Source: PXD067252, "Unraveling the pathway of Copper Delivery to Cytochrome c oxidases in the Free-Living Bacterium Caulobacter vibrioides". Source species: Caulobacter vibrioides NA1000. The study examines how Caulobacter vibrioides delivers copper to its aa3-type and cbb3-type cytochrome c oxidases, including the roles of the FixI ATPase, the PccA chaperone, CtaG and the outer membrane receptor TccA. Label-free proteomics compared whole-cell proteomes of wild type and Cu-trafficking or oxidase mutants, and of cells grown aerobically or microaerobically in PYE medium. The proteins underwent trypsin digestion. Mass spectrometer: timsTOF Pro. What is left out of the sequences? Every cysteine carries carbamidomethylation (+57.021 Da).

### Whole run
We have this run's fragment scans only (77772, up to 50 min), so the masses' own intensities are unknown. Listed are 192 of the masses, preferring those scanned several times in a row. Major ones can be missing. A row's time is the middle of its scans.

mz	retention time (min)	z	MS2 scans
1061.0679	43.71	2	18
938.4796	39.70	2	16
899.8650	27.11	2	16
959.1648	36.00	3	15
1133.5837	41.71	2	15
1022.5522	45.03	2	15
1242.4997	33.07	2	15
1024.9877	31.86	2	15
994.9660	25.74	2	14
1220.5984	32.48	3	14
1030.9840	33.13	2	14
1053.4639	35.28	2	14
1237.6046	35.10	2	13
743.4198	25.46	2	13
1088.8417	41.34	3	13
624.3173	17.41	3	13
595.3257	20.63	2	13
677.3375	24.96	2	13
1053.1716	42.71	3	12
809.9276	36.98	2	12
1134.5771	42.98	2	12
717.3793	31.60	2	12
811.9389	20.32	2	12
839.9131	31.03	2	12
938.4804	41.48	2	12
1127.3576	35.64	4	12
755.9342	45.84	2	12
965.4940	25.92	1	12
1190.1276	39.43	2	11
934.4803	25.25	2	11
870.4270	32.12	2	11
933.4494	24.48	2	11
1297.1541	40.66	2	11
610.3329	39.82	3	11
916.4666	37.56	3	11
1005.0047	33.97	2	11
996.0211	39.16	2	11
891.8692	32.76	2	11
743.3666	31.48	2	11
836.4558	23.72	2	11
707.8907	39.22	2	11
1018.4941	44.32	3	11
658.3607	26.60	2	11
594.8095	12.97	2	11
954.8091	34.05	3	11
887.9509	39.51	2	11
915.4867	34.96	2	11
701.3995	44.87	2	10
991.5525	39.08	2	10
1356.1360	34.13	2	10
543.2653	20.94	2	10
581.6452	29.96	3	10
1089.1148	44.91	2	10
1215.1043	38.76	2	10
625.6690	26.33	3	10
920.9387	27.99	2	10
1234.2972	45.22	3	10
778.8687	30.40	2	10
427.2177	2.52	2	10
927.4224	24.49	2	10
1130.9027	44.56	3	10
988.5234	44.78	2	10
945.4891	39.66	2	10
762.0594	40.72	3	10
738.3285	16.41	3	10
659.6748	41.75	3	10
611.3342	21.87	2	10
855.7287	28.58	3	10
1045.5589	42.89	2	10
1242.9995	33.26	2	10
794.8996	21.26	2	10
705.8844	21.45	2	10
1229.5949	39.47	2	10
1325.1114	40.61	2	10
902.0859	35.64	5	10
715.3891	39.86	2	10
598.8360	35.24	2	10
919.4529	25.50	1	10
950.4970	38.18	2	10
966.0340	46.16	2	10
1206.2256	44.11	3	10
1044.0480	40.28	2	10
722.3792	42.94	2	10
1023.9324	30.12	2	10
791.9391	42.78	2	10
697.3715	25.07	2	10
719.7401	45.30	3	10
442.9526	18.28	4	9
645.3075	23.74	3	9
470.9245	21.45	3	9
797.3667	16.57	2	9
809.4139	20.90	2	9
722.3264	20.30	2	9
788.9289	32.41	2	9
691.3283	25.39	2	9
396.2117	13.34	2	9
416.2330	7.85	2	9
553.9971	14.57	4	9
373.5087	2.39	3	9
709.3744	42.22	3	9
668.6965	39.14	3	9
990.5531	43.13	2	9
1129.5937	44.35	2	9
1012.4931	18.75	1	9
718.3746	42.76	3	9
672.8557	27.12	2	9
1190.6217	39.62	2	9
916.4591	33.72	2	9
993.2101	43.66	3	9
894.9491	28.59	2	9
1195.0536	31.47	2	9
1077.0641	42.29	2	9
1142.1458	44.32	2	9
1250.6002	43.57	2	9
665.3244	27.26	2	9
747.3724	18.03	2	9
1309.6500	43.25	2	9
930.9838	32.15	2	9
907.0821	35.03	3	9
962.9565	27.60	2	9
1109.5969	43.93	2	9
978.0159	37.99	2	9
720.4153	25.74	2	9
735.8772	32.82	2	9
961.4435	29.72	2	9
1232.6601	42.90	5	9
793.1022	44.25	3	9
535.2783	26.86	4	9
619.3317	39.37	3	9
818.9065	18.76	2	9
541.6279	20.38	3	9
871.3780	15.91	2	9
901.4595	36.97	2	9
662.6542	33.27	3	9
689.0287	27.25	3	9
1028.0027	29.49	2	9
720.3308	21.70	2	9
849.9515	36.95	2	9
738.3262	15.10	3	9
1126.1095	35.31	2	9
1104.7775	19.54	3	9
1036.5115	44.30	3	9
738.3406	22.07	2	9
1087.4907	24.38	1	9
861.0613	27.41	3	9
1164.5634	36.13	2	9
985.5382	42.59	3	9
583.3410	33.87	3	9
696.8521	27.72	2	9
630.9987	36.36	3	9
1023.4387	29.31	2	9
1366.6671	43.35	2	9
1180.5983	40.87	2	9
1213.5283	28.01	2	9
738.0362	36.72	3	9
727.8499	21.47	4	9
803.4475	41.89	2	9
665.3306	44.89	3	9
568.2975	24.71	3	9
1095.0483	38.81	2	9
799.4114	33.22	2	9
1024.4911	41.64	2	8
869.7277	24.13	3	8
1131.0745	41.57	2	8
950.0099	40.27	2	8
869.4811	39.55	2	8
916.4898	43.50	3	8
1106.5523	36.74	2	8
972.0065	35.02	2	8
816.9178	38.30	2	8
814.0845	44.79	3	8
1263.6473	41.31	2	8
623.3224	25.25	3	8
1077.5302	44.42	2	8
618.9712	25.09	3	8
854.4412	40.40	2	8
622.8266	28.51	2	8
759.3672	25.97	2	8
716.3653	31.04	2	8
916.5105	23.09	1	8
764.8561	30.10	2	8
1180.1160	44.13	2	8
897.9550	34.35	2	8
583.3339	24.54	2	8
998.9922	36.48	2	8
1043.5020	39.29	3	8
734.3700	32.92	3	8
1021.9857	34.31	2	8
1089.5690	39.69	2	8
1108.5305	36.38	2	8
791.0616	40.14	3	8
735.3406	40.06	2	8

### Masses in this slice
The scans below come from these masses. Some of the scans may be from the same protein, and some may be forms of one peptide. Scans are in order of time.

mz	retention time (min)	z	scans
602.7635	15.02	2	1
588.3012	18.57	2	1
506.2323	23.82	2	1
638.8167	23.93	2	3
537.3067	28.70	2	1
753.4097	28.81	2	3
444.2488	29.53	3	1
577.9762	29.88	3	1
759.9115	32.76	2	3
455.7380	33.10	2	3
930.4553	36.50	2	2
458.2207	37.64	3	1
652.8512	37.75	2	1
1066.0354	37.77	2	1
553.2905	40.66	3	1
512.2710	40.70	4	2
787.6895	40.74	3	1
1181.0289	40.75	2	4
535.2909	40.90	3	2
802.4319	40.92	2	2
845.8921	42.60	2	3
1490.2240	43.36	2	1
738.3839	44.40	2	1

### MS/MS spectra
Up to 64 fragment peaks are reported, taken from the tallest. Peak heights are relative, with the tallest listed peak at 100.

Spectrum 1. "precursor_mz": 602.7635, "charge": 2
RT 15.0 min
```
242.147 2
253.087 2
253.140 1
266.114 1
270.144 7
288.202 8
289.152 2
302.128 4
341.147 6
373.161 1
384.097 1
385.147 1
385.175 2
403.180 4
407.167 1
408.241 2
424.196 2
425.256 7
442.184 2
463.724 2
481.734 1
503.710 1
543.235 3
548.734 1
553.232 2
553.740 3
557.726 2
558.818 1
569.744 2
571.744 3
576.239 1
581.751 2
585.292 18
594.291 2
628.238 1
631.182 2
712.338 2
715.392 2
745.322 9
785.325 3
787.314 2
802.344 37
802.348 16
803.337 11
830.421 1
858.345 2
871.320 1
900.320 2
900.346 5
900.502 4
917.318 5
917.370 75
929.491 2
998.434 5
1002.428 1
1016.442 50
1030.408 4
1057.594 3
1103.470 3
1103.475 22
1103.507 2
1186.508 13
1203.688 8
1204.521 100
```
Assignment: TSVDGCCHIR
Match confidence: high
Could also be: n/a
From: Adenosine 5'-phosphosulfate reductase (cysH, A0A0H3C7B1)
Peak identities: {"y2+ +IR": 288.202, "y3+ +H": 425.256, "y4+ +C": 585.292, "y5+ +C": 745.322, "y5++": 373.161, "y6+ +G": 802.344, "y7+ +D": 917.370, "y8+ +V": 1016.442, "y9+ +S": 1103.470, "b4+": 403.180, "b8+": 917.318, "b9+ +I": 1030.408, "y3-NH3+": 408.241, "y6-NH3+": 785.325, "y7-NH3+": 900.346, "y8-H2O+": 998.434, "y9-H2O++": 543.235, "b3-H2O+": 270.144, "b4-H2O+": 385.175, "precursor+": 1204.521}

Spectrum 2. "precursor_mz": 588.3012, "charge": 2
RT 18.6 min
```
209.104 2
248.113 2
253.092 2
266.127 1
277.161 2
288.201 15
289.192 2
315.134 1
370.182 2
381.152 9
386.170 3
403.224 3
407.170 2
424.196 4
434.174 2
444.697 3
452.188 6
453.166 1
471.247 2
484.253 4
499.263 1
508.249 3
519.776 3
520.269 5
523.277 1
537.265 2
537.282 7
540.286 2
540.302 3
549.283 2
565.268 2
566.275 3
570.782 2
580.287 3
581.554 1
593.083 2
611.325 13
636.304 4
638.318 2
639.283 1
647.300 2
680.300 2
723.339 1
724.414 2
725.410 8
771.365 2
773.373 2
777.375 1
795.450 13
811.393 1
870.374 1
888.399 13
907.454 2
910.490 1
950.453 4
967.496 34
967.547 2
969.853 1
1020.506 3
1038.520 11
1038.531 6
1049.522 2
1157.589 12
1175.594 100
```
Assignment: HAGDAIAHDLR
Match confidence: high
Could also be: n/a
From: histidine kinase (CCNA_02842, A0A0H3CAU7)
Peak identities: {"y2+ +LR": 288.201, "y3+ +D": 403.224, "y4+ +H": 540.286, "y5+ +A": 611.325, "y6+ +I": 724.414, "y7+ +A": 795.450, "y8+ +D": 910.490, "y9+ +G": 967.496, "y9++": 484.253, "y10+ +A": 1038.531, "y10++": 519.776, "b2+ +HA": 209.104, "b3+ +G": 266.127, "b4+ +D": 381.152, "b5+ +A": 452.188, "b6+ +I": 565.268, "b7+ +A": 636.304, "b8+ +H": 773.373, "b9+ +D": 888.399, "b9++": 444.697, "y9-NH3+": 950.453, "y10-H2O+": 1020.506, "b3-H2O+": 248.113, "b5-H2O+": 434.174, "b9-H2O+": 870.374, "a5+": 424.196, "a6+": 537.282, "precursor+": 1175.594, "internal HD": 253.092}

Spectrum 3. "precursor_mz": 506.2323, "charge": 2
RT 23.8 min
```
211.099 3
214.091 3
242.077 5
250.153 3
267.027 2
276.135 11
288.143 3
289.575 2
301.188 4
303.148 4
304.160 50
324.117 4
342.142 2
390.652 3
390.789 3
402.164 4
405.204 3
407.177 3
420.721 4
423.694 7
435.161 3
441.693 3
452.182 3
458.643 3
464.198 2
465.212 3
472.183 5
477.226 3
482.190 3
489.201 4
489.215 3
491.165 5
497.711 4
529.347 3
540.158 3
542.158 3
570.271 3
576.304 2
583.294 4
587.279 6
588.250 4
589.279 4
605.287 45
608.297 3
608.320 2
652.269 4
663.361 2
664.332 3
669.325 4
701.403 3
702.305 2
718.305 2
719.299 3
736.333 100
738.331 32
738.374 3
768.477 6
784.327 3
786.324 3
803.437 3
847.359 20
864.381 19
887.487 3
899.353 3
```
Assignment: FQMVSDER
Match confidence: high
Could also be: n/a
From: HAD family hydrolase (CCNA_02548, A0A0H3CA24)
Peak identities: {"y2+ +ER": 304.160, "y5+ +VSD": 605.287, "y5++": 303.148, "y6+ +M": 736.333, "y7+ +Q": 864.381, "b2+ +FQ": 276.135, "b3+ +M": 407.177, "y3-NH3+": 402.164, "y4-NH3+": 489.201, "y5-H2O+": 587.279, "y6-H2O+": 718.305, "y6-NH3+": 719.299, "y7-NH3+": 847.359, "y7-H2O++": 423.694, "b4-NH3+": 489.215, "precursor-NH3++": 497.711}

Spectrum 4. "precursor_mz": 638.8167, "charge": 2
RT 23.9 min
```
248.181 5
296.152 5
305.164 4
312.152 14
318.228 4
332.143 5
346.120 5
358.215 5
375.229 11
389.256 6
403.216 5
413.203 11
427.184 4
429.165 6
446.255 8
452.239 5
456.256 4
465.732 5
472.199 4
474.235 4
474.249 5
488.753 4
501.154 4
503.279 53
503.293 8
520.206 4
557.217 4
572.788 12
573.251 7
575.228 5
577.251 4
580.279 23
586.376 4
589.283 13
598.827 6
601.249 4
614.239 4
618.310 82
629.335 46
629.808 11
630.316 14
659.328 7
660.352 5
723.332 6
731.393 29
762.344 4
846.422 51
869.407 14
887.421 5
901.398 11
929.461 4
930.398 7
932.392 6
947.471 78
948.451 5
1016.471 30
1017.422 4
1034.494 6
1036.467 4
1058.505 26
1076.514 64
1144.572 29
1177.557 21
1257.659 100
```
Assignment: VTETDLDGAEVK
Match confidence: high
Could also be: n/a
From: histidine kinase (CCNA_02842, A0A0H3CAU7)
Peak identities: {"y3+ +EVK": 375.229, "y4+ +A": 446.255, "y5+ +G": 503.279, "y6+ +D": 618.310, "y7+ +L": 731.393, "y8+ +D": 846.422, "y9+ +T": 947.471, "y9++": 474.235, "y10+ +E": 1076.514, "y11+ +T": 1177.557, "y11++": 589.283, "b6+": 659.328, "y9-H2O+": 929.461, "y9-NH3++": 465.732, "y10-H2O+": 1058.505, "y11-H2O++": 580.279, "b3-H2O+": 312.152, "b4-H2O+": 413.203, "precursor-H2O++": 629.808, "precursor-NH3++": 630.316, "internal TET": 332.143}

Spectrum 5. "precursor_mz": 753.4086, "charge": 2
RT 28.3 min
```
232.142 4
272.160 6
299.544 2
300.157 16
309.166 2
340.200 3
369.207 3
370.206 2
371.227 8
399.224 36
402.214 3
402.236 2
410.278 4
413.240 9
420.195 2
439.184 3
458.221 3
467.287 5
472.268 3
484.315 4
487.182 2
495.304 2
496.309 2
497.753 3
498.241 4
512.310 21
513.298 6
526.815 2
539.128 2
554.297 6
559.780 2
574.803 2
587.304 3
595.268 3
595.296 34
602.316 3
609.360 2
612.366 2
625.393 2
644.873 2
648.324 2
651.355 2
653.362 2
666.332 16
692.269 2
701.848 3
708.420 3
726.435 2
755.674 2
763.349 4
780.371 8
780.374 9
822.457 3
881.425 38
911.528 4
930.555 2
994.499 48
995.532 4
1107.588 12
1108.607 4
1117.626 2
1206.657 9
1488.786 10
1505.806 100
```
Assignment: AEVVILTNAPEHGR
Match confidence: high
Could also be: n/a
From: HAD family hydrolase (CCNA_02548, A0A0H3CA24)
Peak identities: {"y2+ +GR": 232.142, "y4+ +EH": 498.241, "y5+ +P": 595.296, "y6+ +A": 666.332, "y7+ +N": 780.374, "y8+ +T": 881.425, "y9+ +L": 994.499, "y9++": 497.753, "y10+ +I": 1107.588, "y10++": 554.297, "y11+ +V": 1206.657, "y12++ +V": 653.362, "b3+ +AEV": 300.157, "b4+ +V": 399.224, "b5+ +I": 512.310, "b6+ +L": 625.393, "b7+ +T": 726.435, "b9+ +NA": 911.528, "y6-H2O+": 648.324, "y7-NH3+": 763.349, "b7-H2O+": 708.420, "b8-H2O+": 822.457, "a3+": 272.160, "a4+": 371.227, "a5+": 484.315, "precursor+": 1505.806}

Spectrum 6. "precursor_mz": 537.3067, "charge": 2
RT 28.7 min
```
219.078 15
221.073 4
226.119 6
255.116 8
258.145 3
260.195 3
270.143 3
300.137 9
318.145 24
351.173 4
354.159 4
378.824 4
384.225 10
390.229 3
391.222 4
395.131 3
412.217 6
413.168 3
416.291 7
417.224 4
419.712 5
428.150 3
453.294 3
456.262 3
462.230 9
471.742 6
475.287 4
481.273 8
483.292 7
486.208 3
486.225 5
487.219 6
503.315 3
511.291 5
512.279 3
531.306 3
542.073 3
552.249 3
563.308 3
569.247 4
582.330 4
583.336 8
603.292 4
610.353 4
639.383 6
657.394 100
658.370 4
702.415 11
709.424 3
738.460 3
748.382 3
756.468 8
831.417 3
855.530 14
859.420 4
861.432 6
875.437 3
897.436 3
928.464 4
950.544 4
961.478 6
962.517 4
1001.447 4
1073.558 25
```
Assignment: AM(+15.99)VVPGSGLVK
Match confidence: high
Could also be: n/a
From: 3-isopropylmalate dehydratase large subunit (leuC, B8GY66)
Peak identities: {"y4+": 416.291, "y5+ +S": 503.315, "y7+ +PG": 657.394, "y8+ +V": 756.468, "y9+ +V": 855.530, "b2+ +AM(+15.99)": 219.078, "b3+ +V": 318.145, "b4+ +V": 417.224, "y7-H2O+": 639.383, "y8-H2O+": 738.460, "b3-H2O+": 300.137, "internal SGL": 258.145, "internal PGSGL": 412.217, "internal PGSGLV": 511.291}

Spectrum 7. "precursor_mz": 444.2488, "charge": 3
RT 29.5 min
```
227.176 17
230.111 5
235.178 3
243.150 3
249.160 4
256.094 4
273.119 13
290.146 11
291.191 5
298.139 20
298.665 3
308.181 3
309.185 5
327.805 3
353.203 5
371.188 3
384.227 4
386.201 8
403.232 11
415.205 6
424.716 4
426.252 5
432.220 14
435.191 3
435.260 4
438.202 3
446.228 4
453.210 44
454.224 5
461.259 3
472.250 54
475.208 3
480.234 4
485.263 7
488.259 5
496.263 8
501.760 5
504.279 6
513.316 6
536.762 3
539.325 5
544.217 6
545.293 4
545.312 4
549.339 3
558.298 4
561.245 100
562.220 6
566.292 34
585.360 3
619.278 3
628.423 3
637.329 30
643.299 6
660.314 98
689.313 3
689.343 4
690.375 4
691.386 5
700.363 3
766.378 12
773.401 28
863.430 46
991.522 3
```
Assignment: unknown

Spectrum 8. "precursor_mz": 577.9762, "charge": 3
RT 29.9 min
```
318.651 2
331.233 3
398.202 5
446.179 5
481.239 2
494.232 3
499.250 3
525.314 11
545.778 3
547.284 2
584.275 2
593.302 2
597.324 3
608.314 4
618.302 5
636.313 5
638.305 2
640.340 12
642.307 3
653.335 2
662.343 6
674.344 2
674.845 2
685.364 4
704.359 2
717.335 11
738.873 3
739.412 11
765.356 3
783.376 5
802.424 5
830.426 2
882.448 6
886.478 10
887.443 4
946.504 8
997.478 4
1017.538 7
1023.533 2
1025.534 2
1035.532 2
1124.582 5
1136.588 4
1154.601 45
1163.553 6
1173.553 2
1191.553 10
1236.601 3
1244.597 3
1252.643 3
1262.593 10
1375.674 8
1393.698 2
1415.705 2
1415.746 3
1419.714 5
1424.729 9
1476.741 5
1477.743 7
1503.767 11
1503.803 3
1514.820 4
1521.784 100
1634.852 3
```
Assignment: unidentified

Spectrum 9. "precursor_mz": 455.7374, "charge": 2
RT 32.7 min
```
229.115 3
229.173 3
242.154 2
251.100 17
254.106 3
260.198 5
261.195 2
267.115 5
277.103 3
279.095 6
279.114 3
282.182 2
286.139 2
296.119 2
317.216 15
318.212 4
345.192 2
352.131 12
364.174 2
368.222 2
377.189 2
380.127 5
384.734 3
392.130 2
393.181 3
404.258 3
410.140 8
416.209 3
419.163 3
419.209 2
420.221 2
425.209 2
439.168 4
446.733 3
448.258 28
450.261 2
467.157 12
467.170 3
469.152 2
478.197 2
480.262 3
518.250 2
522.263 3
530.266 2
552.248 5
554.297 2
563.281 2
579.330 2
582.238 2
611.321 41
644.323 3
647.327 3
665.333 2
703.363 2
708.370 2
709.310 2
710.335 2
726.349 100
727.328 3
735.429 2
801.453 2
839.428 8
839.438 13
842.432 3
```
Assignment: ALDYMGLK
Match confidence: high
Could also be: n/a
From: 3-isopropylmalate dehydratase large subunit (leuC, B8GY66)
Peak identities: {"y2+ +LK": 260.198, "y3+ +G": 317.216, "y4+ +M": 448.258, "y5+ +Y": 611.321, "y6+ +D": 726.349, "y7+ +L": 839.438, "y7++": 420.221, "y6-NH3+": 709.310, "precursor-H2O++": 446.733, "internal DY-CO": 251.100, "internal DY": 279.095, "internal YMG": 352.131, "internal DYM": 410.140, "internal DYMG": 467.157}

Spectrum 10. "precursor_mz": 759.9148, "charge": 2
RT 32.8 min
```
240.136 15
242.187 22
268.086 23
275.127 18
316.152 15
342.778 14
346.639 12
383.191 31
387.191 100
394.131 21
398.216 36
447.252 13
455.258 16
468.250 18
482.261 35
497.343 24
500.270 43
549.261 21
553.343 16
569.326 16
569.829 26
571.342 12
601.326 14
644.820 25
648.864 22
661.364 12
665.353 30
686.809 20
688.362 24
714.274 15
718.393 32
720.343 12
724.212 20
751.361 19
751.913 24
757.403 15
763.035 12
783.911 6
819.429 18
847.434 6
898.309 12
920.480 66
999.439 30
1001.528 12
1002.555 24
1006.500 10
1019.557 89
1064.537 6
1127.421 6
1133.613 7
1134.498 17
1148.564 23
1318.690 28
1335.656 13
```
Assignment: TVDAIVTTGGTGLTGR
Match confidence: high
Could also be: n/a
From: Molybdenum cofactor biosynthesis protein B (moaB, A0A0H3C3L0)
Peak identities: {"y7+": 661.364, "y8+ +G": 718.393, "y9+ +T": 819.429, "y10+ +T": 920.480, "y11+ +V": 1019.557, "y14+ +DAI": 1318.690, "b3+ +TVD": 316.152, "b4+ +A": 387.191, "b5+ +I": 500.270, "y11-H2O+": 1001.528, "b5-H2O+": 482.261}

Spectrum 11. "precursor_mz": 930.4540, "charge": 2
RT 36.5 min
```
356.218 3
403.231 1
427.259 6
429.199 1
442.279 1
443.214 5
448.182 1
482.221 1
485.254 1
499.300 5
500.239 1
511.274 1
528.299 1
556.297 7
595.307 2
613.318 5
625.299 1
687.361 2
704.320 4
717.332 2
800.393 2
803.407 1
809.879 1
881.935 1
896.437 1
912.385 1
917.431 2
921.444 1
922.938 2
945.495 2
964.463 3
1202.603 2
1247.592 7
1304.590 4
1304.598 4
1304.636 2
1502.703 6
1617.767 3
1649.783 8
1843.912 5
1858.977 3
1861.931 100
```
Assignment: LELAEGPGEYNGMGPGLR
Match confidence: high
Could also be: n/a
From: histidine kinase (CCNA_02842, A0A0H3CAU7)
Peak identities: {"y4+": 442.279, "y5+ +G": 499.300, "y7+ +GM": 687.361, "y9+ +YN": 964.463, "y12+ +PGE": 1247.592, "y13+ +G": 1304.598, "y14++ +E": 717.332, "y16+ +LA": 1617.767, "b3+ +LEL": 356.218, "b4+ +A": 427.259, "b5+ +E": 556.297, "b6+ +G": 613.318, "b9+ +PGE": 896.437, "y16-H2O++": 800.393, "b6-H2O+": 595.307, "precursor-H2O++": 921.444, "internal ELAE": 443.214}

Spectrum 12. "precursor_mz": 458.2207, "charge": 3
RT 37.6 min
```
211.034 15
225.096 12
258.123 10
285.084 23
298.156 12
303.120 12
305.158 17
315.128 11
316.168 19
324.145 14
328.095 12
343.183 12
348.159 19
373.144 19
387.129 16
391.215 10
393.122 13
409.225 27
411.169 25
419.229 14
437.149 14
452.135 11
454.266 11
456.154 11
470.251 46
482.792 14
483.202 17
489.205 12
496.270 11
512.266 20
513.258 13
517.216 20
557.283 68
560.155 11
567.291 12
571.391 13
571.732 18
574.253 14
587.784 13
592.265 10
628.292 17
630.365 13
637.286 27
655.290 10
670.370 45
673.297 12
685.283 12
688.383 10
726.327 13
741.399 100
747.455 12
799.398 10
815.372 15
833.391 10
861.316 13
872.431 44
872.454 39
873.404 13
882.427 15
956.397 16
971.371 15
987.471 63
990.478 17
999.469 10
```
Assignment: GAAWDMALSHWK
Match confidence: high
Could also be: n/a
From: 3-isopropylmalate dehydratase large subunit (leuC, B8GY66)
Peak identities: {"y3+ +HWK": 470.251, "y4+ +S": 557.283, "y5+ +L": 670.370, "y6+ +A": 741.399, "y7+ +M": 872.454, "y8+ +D": 987.471, "y2-NH3+": 316.168, "b5-H2O+": 483.202, "b7-H2O+": 685.283}

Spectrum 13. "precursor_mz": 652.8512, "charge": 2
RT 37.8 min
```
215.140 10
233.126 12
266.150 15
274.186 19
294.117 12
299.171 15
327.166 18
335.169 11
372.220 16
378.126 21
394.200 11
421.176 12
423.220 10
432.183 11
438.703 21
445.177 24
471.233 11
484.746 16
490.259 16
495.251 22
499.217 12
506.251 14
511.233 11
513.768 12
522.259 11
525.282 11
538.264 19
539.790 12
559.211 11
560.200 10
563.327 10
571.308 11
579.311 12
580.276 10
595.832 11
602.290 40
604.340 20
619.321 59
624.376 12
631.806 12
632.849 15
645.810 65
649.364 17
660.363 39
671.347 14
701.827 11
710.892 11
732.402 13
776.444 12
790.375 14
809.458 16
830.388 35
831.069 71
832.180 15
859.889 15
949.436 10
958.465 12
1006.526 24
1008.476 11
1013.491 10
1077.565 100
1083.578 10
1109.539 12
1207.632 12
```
Assignment: NIAAQFGLTDVR
Match confidence: medium
Could also be: NLAAQFGLTDVR [very low]
Mass alone cannot separate the I and L versions.
From: Adenosine 5'-phosphosulfate reductase (cysH, A0A0H3C7B1)
Peak identities for the first candidate: {"y2+ +VR": 274.186, "y4+ +TD": 490.259, "y6+ +GL": 660.363, "y9+ +AQF": 1006.526, "y10+ +A": 1077.565, "y11++ +I": 595.832, "b3+ +NIA": 299.171, "y9-NH3++": 495.251, "b10-H2O+": 1013.491}

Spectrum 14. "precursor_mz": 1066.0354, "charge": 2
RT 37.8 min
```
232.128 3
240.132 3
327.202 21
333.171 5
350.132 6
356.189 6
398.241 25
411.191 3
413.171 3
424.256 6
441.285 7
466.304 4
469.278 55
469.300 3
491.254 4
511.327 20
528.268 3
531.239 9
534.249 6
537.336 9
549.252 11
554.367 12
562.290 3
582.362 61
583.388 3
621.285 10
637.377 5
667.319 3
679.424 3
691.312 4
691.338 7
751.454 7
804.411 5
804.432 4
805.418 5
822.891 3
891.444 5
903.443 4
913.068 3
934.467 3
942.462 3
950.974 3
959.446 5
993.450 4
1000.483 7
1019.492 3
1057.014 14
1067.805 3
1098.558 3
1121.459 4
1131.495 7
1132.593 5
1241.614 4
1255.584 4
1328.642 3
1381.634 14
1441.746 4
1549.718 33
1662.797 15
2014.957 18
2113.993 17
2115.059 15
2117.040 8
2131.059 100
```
Assignment: no reliable match

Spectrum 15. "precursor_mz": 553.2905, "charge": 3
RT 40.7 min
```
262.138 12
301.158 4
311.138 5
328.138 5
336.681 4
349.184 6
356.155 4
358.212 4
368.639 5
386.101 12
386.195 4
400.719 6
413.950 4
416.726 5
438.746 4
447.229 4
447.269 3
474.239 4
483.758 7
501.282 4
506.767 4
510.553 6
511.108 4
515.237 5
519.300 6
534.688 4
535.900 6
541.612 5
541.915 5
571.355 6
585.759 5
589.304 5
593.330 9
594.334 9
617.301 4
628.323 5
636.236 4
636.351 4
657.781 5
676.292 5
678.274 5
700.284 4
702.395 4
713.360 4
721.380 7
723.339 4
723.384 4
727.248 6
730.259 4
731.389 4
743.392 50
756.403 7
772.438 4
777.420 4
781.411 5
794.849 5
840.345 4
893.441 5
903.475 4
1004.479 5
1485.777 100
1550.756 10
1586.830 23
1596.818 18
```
Assignment: ATSERPFLYFLADK
Match confidence: fairly high
Could also be: n/a
From: histidine kinase (CCNA_02842, A0A0H3CAU7)
Peak identities: {"y2+ +DK": 262.138, "y5+ +FLA": 593.330, "y6+ +Y": 756.403, "y12+": 1485.777, "y12++": 743.392, "y13+ +T": 1586.830, "b7-H2O++": 386.195, "internal YF": 311.138, "internal PFL": 358.212}

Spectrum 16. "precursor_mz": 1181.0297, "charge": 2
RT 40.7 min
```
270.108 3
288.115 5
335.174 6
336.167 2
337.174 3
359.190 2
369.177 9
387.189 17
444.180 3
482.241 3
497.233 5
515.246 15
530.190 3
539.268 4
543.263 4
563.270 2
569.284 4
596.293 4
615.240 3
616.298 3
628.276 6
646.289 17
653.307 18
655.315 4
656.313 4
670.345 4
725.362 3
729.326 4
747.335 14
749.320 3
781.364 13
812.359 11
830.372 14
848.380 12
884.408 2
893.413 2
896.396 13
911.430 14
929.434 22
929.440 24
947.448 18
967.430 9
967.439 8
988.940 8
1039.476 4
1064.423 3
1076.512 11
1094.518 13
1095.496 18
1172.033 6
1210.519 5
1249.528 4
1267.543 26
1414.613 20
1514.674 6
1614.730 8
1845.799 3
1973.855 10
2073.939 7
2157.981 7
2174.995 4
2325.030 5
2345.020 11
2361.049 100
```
Assignment: DATVQMTTVFGDGAADQGGGFMGK
Match confidence: high
Could also be: n/a
From: AIM24 family protein (CCNA_01172, A0A0H3C5S8)
Peak identities: {"y3+ +MGK": 335.174, "y4+ +F": 482.241, "y5+ +G": 539.268, "y6+ +G": 596.293, "y7+ +G": 653.307, "y8+ +Q": 781.364, "y9+ +D": 896.396, "y10+ +A": 967.430, "y12+ +GA": 1095.496, "y13+ +D": 1210.519, "y14+ +G": 1267.543, "y15+ +F": 1414.613, "y17+ +TV": 1614.730, "y21+": 2073.939, "y22+ +T": 2174.995, "b3+ +DAT": 288.115, "b4+ +V": 387.189, "b5+ +Q": 515.246, "b6+ +M": 646.289, "b7+ +T": 747.335, "b8+ +T": 848.380, "b9+ +V": 947.448, "b10+ +F": 1094.518, "y22-NH3+": 2157.981, "b3-H2O+": 270.108, "b4-H2O+": 369.177, "b5-H2O+": 497.233, "b6-H2O+": 628.276, "b7-H2O+": 729.326, "b8-H2O+": 830.372, "b9-H2O+": 929.440, "b10-H2O+": 1076.512, "b12-NH3+": 1249.528, "a4+": 359.190, "precursor-H2O++": 1172.033, "precursor+": 2361.049}

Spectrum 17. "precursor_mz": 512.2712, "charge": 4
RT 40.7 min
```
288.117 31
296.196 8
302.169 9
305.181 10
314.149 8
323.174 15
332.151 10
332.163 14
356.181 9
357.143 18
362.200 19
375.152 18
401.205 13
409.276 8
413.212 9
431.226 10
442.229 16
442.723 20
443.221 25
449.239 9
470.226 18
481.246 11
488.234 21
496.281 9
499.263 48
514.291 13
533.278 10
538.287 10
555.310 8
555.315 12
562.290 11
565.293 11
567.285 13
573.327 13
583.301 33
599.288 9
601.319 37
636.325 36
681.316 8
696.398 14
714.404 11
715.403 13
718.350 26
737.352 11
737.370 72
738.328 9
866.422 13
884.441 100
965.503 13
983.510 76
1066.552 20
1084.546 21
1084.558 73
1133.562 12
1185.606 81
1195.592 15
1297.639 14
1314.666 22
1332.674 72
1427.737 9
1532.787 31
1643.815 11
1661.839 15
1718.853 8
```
Assignment: LITGESLFTTVFTHHGTGK
Match confidence: high
Could also be: n/a
From: AIM24 family protein (CCNA_01172, A0A0H3C5S8)
Peak identities: {"y3+ +TGK": 305.181, "y4+ +G": 362.200, "y5+ +H": 499.263, "y6+ +H": 636.325, "y7+ +T": 737.370, "y8+ +F": 884.441, "y8++": 442.723, "y9+ +V": 983.510, "y10+ +T": 1084.558, "y11+ +T": 1185.606, "y12+ +F": 1332.674, "y14+ +SL": 1532.787, "y15+ +E": 1661.839, "y16+ +G": 1718.853, "b5+": 514.291, "b6+ +S": 601.319, "b7+ +L": 714.404, "b15+++": 562.290, "y5-H2O+": 481.246, "y8-H2O+": 866.422, "y9-H2O+": 965.503, "y10-H2O+": 1066.552, "y12-H2O+": 1314.666, "y13-H2O+": 1427.737, "y15-H2O+": 1643.815, "b5-H2O+": 496.281, "b6-H2O+": 583.301, "b7-H2O+": 696.398, "a6+": 573.327, "internal TGE": 288.117, "internal TTV": 302.169, "internal TGES": 375.152, "internal ITGE": 401.205, "internal SLFT": 449.239}

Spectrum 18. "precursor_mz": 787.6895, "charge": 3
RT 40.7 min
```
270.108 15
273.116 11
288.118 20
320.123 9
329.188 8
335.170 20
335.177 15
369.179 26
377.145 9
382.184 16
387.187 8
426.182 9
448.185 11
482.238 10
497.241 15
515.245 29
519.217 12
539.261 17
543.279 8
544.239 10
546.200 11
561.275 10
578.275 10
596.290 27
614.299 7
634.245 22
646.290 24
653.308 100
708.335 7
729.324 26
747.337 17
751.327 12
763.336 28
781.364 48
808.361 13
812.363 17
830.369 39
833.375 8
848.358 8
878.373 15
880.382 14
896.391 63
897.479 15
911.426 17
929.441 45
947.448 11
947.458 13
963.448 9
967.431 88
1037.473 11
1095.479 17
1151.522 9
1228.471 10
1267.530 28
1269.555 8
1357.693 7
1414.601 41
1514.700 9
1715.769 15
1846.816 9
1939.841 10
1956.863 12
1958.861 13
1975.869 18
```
The same neutral mass as scan 16, at another charge and at about the same time. The peaks in common include scan 16's y6+, y7+, y8+, y9+, y10+, y12+, y14+ and y15+.
Assignment: DATVQMTTVFGDGAADQGGGFMGK
Match confidence: high
Could also be: n/a
From: AIM24 family protein (CCNA_01172, A0A0H3C5S8)
Peak identities: {"y3+ +MGK": 335.177, "y4+ +F": 482.238, "y5+ +G": 539.261, "y6+ +G": 596.290, "y7+ +G": 653.308, "y8+ +Q": 781.364, "y9+ +D": 896.391, "y10+ +A": 967.431, "y12+ +GA": 1095.479, "y14+ +GD": 1267.530, "y15+ +F": 1414.601, "y18+ +TTV": 1715.769, "y19+ +M": 1846.816, "y21++ +VQ": 1037.473, "b3+ +DAT": 288.118, "b4+ +V": 387.187, "b5+ +Q": 515.245, "b6+ +M": 646.290, "b7+ +T": 747.337, "b9+ +TV": 947.448, "b11+ +FG": 1151.522, "y9-H2O+": 878.373, "y20-H2O+": 1956.863, "b3-H2O+": 270.108, "b4-H2O+": 369.179, "b5-H2O+": 497.241, "b7-H2O+": 729.324, "b8-H2O+": 830.369, "b9-H2O+": 929.441, "internal FGD": 320.123, "internal FGDG": 377.145}

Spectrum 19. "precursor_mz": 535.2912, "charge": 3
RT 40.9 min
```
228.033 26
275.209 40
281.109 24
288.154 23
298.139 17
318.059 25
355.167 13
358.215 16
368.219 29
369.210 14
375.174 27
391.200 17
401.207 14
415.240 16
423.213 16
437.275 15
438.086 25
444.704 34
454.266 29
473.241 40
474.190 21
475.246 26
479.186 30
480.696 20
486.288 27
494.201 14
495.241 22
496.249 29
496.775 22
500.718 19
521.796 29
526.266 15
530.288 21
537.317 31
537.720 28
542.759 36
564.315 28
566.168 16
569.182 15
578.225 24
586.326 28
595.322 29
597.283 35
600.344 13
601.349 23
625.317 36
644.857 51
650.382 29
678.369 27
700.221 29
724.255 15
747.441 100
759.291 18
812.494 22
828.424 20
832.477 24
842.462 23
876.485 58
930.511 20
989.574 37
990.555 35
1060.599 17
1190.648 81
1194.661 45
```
Assignment: DVTVEALEPLFDKK
Match confidence: high
Could also be: n/a
From: Molybdenum cofactor biosynthesis protein B (moaB, A0A0H3C3L0)
Peak identities: {"y2+ +KK": 275.209, "y5+ +LFD": 650.382, "y6+ +P": 747.441, "y7+ +E": 876.485, "y8+ +L": 989.574, "y9+ +A": 1060.599, "y10++ +E": 595.322, "y11++ +V": 644.857, "y8-H2O++": 486.288, "y9-H2O++": 521.796, "y10-H2O++": 586.326, "b3-H2O+": 298.139, "b6-H2O+": 597.283, "a3+": 288.154, "internal PLF": 358.215, "internal FDK": 391.200, "internal PLFD": 473.241}

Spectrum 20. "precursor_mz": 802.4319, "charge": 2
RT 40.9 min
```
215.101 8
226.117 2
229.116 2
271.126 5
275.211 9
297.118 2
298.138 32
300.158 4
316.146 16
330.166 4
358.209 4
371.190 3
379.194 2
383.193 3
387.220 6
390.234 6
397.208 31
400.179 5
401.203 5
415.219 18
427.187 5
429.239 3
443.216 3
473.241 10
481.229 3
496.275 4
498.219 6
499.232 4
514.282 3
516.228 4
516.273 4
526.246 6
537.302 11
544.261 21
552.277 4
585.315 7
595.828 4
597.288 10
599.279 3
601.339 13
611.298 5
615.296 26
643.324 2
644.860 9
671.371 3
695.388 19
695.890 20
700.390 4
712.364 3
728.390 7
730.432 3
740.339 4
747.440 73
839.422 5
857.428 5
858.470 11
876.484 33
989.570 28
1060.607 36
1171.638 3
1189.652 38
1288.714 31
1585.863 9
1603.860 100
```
Same neutral mass as scan 19, in a different charge state and at about the same time. Recurring here: that scan's y2+, y6+, y7+, y8+, y9+ and y11++.
Assignment: DVTVEALEPLFDKK
Match confidence: high
Could also be: n/a
From: Molybdenum cofactor biosynthesis protein B (moaB, A0A0H3C3L0)
Peak identities: {"y2+ +KK": 275.211, "y3+ +D": 390.234, "y4+ +F": 537.302, "y6+ +PL": 747.440, "y7+ +E": 876.484, "y8+ +L": 989.570, "y9+ +A": 1060.607, "y10+ +E": 1189.652, "y11+ +V": 1288.714, "y11++": 644.860, "y12++ +T": 695.388, "b2+ +DV": 215.101, "b3+ +T": 316.146, "b4+ +V": 415.219, "b5+ +E": 544.261, "b6+ +A": 615.296, "b7+ +L": 728.390, "b8+ +E": 857.428, "y7-H2O+": 858.470, "y10-H2O+": 1171.638, "b3-H2O+": 298.138, "b4-H2O+": 397.208, "b5-H2O+": 526.246, "b6-H2O+": 597.288, "b8-H2O+": 839.422, "a7+": 700.390, "precursor+": 1603.860, "internal VEA": 300.158, "internal TVE": 330.166, "internal TVEA": 401.203, "internal EALE": 443.216, "internal PLFD": 473.241, "internal PLFDK": 601.339, "y12++ isotope": 695.890}

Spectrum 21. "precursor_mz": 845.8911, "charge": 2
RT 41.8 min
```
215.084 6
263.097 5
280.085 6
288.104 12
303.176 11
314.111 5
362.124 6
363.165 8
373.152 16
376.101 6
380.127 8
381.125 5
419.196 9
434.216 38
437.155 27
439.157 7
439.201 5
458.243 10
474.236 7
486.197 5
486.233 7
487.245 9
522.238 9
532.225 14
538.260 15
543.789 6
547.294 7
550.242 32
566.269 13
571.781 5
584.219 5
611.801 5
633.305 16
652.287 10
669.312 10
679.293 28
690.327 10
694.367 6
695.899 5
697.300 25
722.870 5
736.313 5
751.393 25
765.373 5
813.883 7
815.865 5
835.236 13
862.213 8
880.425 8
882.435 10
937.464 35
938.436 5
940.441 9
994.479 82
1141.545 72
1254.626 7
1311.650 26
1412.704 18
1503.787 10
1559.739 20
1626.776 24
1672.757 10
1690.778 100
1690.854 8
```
Assignment: M(+15.99)MTGLFGGEGFIMQR
Match confidence: medium
Could also be: MM(+15.99)TGLFGGEGFIMQR [very low]
These differ only in where the modification sits.
From: AIM24 family protein (CCNA_01172, A0A0H3C5S8)
Peak identities for the first candidate: {"y2+ +QR": 303.176, "y3+ +M": 434.216, "y4+ +I": 547.294, "y5+ +F": 694.367, "y6+ +G": 751.393, "y7+ +E": 880.425, "y8+ +G": 937.464, "y9+ +G": 994.479, "y10+ +F": 1141.545, "y11+ +L": 1254.626, "y12+ +G": 1311.650, "y13+ +T": 1412.704, "b3+ +M(+15.99)MT": 380.127, "b4+ +G": 437.155, "b5+ +L": 550.242, "b6+ +F": 697.300, "b2-CH4SO+": 215.084, "b3-H2O+": 362.124, "b4-CH4SO+": 373.152, "b5-CH4SO+": 486.233, "b5-H2O+": 532.225, "b6-CH4SO+": 633.305, "b6-H2O+": 679.293, "b7-CH4SO+": 690.327, "b7-H2O+": 736.313, "a5+": 522.238, "a6+": 669.312, "precursor+": 1690.778}

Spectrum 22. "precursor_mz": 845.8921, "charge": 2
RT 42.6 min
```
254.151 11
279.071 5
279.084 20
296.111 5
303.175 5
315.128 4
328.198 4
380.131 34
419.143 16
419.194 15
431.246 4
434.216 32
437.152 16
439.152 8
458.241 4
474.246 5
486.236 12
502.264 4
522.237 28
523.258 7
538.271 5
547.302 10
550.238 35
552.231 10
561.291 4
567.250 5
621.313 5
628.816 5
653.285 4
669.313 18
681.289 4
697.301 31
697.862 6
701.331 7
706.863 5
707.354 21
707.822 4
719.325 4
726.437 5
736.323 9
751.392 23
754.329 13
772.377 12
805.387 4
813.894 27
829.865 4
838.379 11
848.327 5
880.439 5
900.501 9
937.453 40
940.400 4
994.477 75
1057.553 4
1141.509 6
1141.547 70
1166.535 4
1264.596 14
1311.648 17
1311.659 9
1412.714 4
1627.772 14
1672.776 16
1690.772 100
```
Assignment: M(+15.99)MTGLFGGEGFIMQR
Match confidence: fairly high
Could also be: MM(+15.99)TGLFGGEGFIMQR [very low]
These differ only in where the modification sits.
From: AIM24 family protein (CCNA_01172, A0A0H3C5S8)
Peak identities for the first candidate: {"y2+ +QR": 303.175, "y3+ +M": 434.216, "y4+ +I": 547.302, "y6+ +GF": 751.392, "y7+ +E": 880.439, "y8+ +G": 937.453, "y9+ +G": 994.477, "y10+ +F": 1141.547, "y12+ +GL": 1311.648, "y13+ +T": 1412.714, "y13++": 706.863, "y14++ +M": 772.377, "b2+ +M(+15.99)M": 279.084, "b3+ +T": 380.131, "b4+ +G": 437.152, "b5+ +L": 550.238, "b6+ +F": 697.301, "b7+ +G": 754.329, "b9+ +GE": 940.400, "b4-H2O+": 419.143, "b5-CH4SO+": 486.236, "b7-H2O+": 736.323, "a6+": 669.313, "precursor-CH4SO++": 813.894, "precursor+": 1690.772}

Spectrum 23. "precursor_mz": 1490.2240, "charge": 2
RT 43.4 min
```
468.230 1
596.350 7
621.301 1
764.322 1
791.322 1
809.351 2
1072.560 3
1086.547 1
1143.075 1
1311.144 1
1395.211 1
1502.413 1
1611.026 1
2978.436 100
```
Assignment: no peptide assigned

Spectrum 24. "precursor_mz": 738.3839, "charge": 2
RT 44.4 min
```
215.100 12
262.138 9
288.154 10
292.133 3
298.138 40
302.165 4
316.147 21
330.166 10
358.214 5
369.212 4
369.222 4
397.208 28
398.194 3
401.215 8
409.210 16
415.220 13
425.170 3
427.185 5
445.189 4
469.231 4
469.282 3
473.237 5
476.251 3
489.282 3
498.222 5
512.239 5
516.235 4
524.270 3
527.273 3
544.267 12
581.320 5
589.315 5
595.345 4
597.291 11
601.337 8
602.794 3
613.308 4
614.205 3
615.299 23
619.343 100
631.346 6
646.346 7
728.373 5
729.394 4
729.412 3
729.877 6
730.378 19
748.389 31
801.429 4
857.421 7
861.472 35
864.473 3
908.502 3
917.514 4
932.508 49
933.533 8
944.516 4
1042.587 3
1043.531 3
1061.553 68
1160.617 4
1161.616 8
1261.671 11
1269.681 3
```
Compared with scan 20, this peptide measures about 128.10 Da lighter. The peaks in common include that scan's b2+, b3+, b4+, b5+, b6+, b7+ and b8+. Shifted by that mass: scan 20's y3+ to 262.138 (y2+ here), y4+ to 409.210 (y3+ here), y6+ to 619.343 (y5+ here), y7+ to 748.389 (y6+ here), y8+ to 861.472 (y7+ here).
Assignment: DVTVEALEPLFDK
Match confidence: high
Could also be: n/a
From: Molybdenum cofactor biosynthesis protein B (moaB, A0A0H3C3L0)
Peak identities: {"y2+ +DK": 262.138, "y3+ +F": 409.210, "y5+ +PL": 619.343, "y6+ +E": 748.389, "y7+ +L": 861.472, "y8+ +A": 932.508, "y9+ +E": 1061.553, "y10+ +V": 1160.617, "y11+ +T": 1261.671, "y11++": 631.346, "b2+ +DV": 215.100, "b3+ +T": 316.147, "b4+ +V": 415.220, "b5+ +E": 544.267, "b6+ +A": 615.299, "b7+ +L": 728.373, "b8+ +E": 857.421, "y5-H2O+": 601.337, "y6-H2O+": 730.378, "y9-H2O+": 1043.531, "b3-H2O+": 298.138, "b4-H2O+": 397.208, "b6-H2O+": 597.291, "a3+": 288.154, "precursor-H2O++": 729.394, "precursor-NH3++": 729.877, "internal TVE": 330.166, "internal PLF": 358.214, "internal PLFD": 473.237}

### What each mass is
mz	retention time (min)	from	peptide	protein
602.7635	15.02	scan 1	TSVDGCCHIR	cysH
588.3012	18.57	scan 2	HAGDAIAHDLR	histidine kinase (A0A0H3CAU7)
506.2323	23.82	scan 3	FQMVSDER	HAD family hydrolase (A0A0H3CA24)
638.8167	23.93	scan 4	VTETDLDGAEVK	histidine kinase (A0A0H3CAU7)
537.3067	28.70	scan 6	AM(+15.99)VVPGSGLVK	leuC
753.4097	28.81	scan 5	AEVVILTNAPEHGR	HAD family hydrolase (A0A0H3CA24)
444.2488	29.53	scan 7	not assigned	-
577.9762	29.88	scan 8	not assigned	-
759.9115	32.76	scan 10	TVDAIVTTGGTGLTGR	moaB
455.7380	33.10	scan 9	ALDYMGLK	leuC
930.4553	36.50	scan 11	LELAEGPGEYNGMGPGLR	histidine kinase (A0A0H3CAU7)
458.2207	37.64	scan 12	GAAWDMALSHWK	leuC
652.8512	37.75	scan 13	NIAAQFGLTDVR (I or L uncertain)	cysH
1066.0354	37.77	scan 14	not assigned	-
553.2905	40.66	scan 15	ATSERPFLYFLADK	histidine kinase (A0A0H3CAU7)
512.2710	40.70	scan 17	LITGESLFTTVFTHHGTGK	AIM24 family protein (A0A0H3C5S8)
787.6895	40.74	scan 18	DATVQMTTVFGDGAADQGGGFMGK	AIM24 family protein (A0A0H3C5S8)
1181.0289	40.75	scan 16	DATVQMTTVFGDGAADQGGGFMGK	AIM24 family protein (A0A0H3C5S8)
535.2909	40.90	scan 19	DVTVEALEPLFDKK	moaB
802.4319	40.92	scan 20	DVTVEALEPLFDKK	moaB
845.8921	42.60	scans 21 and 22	M(+15.99)MTGLFGGEGFIMQR (site uncertain)	AIM24 family protein (A0A0H3C5S8)
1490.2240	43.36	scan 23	not assigned	-
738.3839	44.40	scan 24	DVTVEALEPLFDK	moaB

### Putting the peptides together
- Scans 1 and 13: 2 peptides of Adenosine 5'-phosphosulfate reductase (cysH, A0A0H3C7B1). These scans cover residues 85-96 and 117-126 of its 244 residues.
- Scans 2, 4, 11 and 15: 4 peptides of histidine kinase (CCNA_02842, A0A0H3CAU7). These scans cover residues 76-89, 118-129, 242-252 and 442-459 of its 468 residues.
- Scans 3 and 5: 2 peptides of HAD family hydrolase (CCNA_02548, A0A0H3CA24). These scans cover residues 103-116 and 177-184 of its 215 residues.
- Scans 6, 9 and 12: 3 peptides of 3-isopropylmalate dehydratase large subunit (leuC, B8GY66). These scans cover residues 255-266, 325-332 and 381-391 of its 479 residues.
- Scans 10, 19, 20 and 24: 3 peptides of Molybdenum cofactor biosynthesis protein B (moaB, A0A0H3C3L0). These scans cover residues 78-107 of its 183 residues.
- Scans 16, 17, 18, 21 and 22: 3 peptides of AIM24 family protein (CCNA_01172, A0A0H3C5S8). These scans cover residues 56-79, 87-105 and 154-168 of its 280 residues.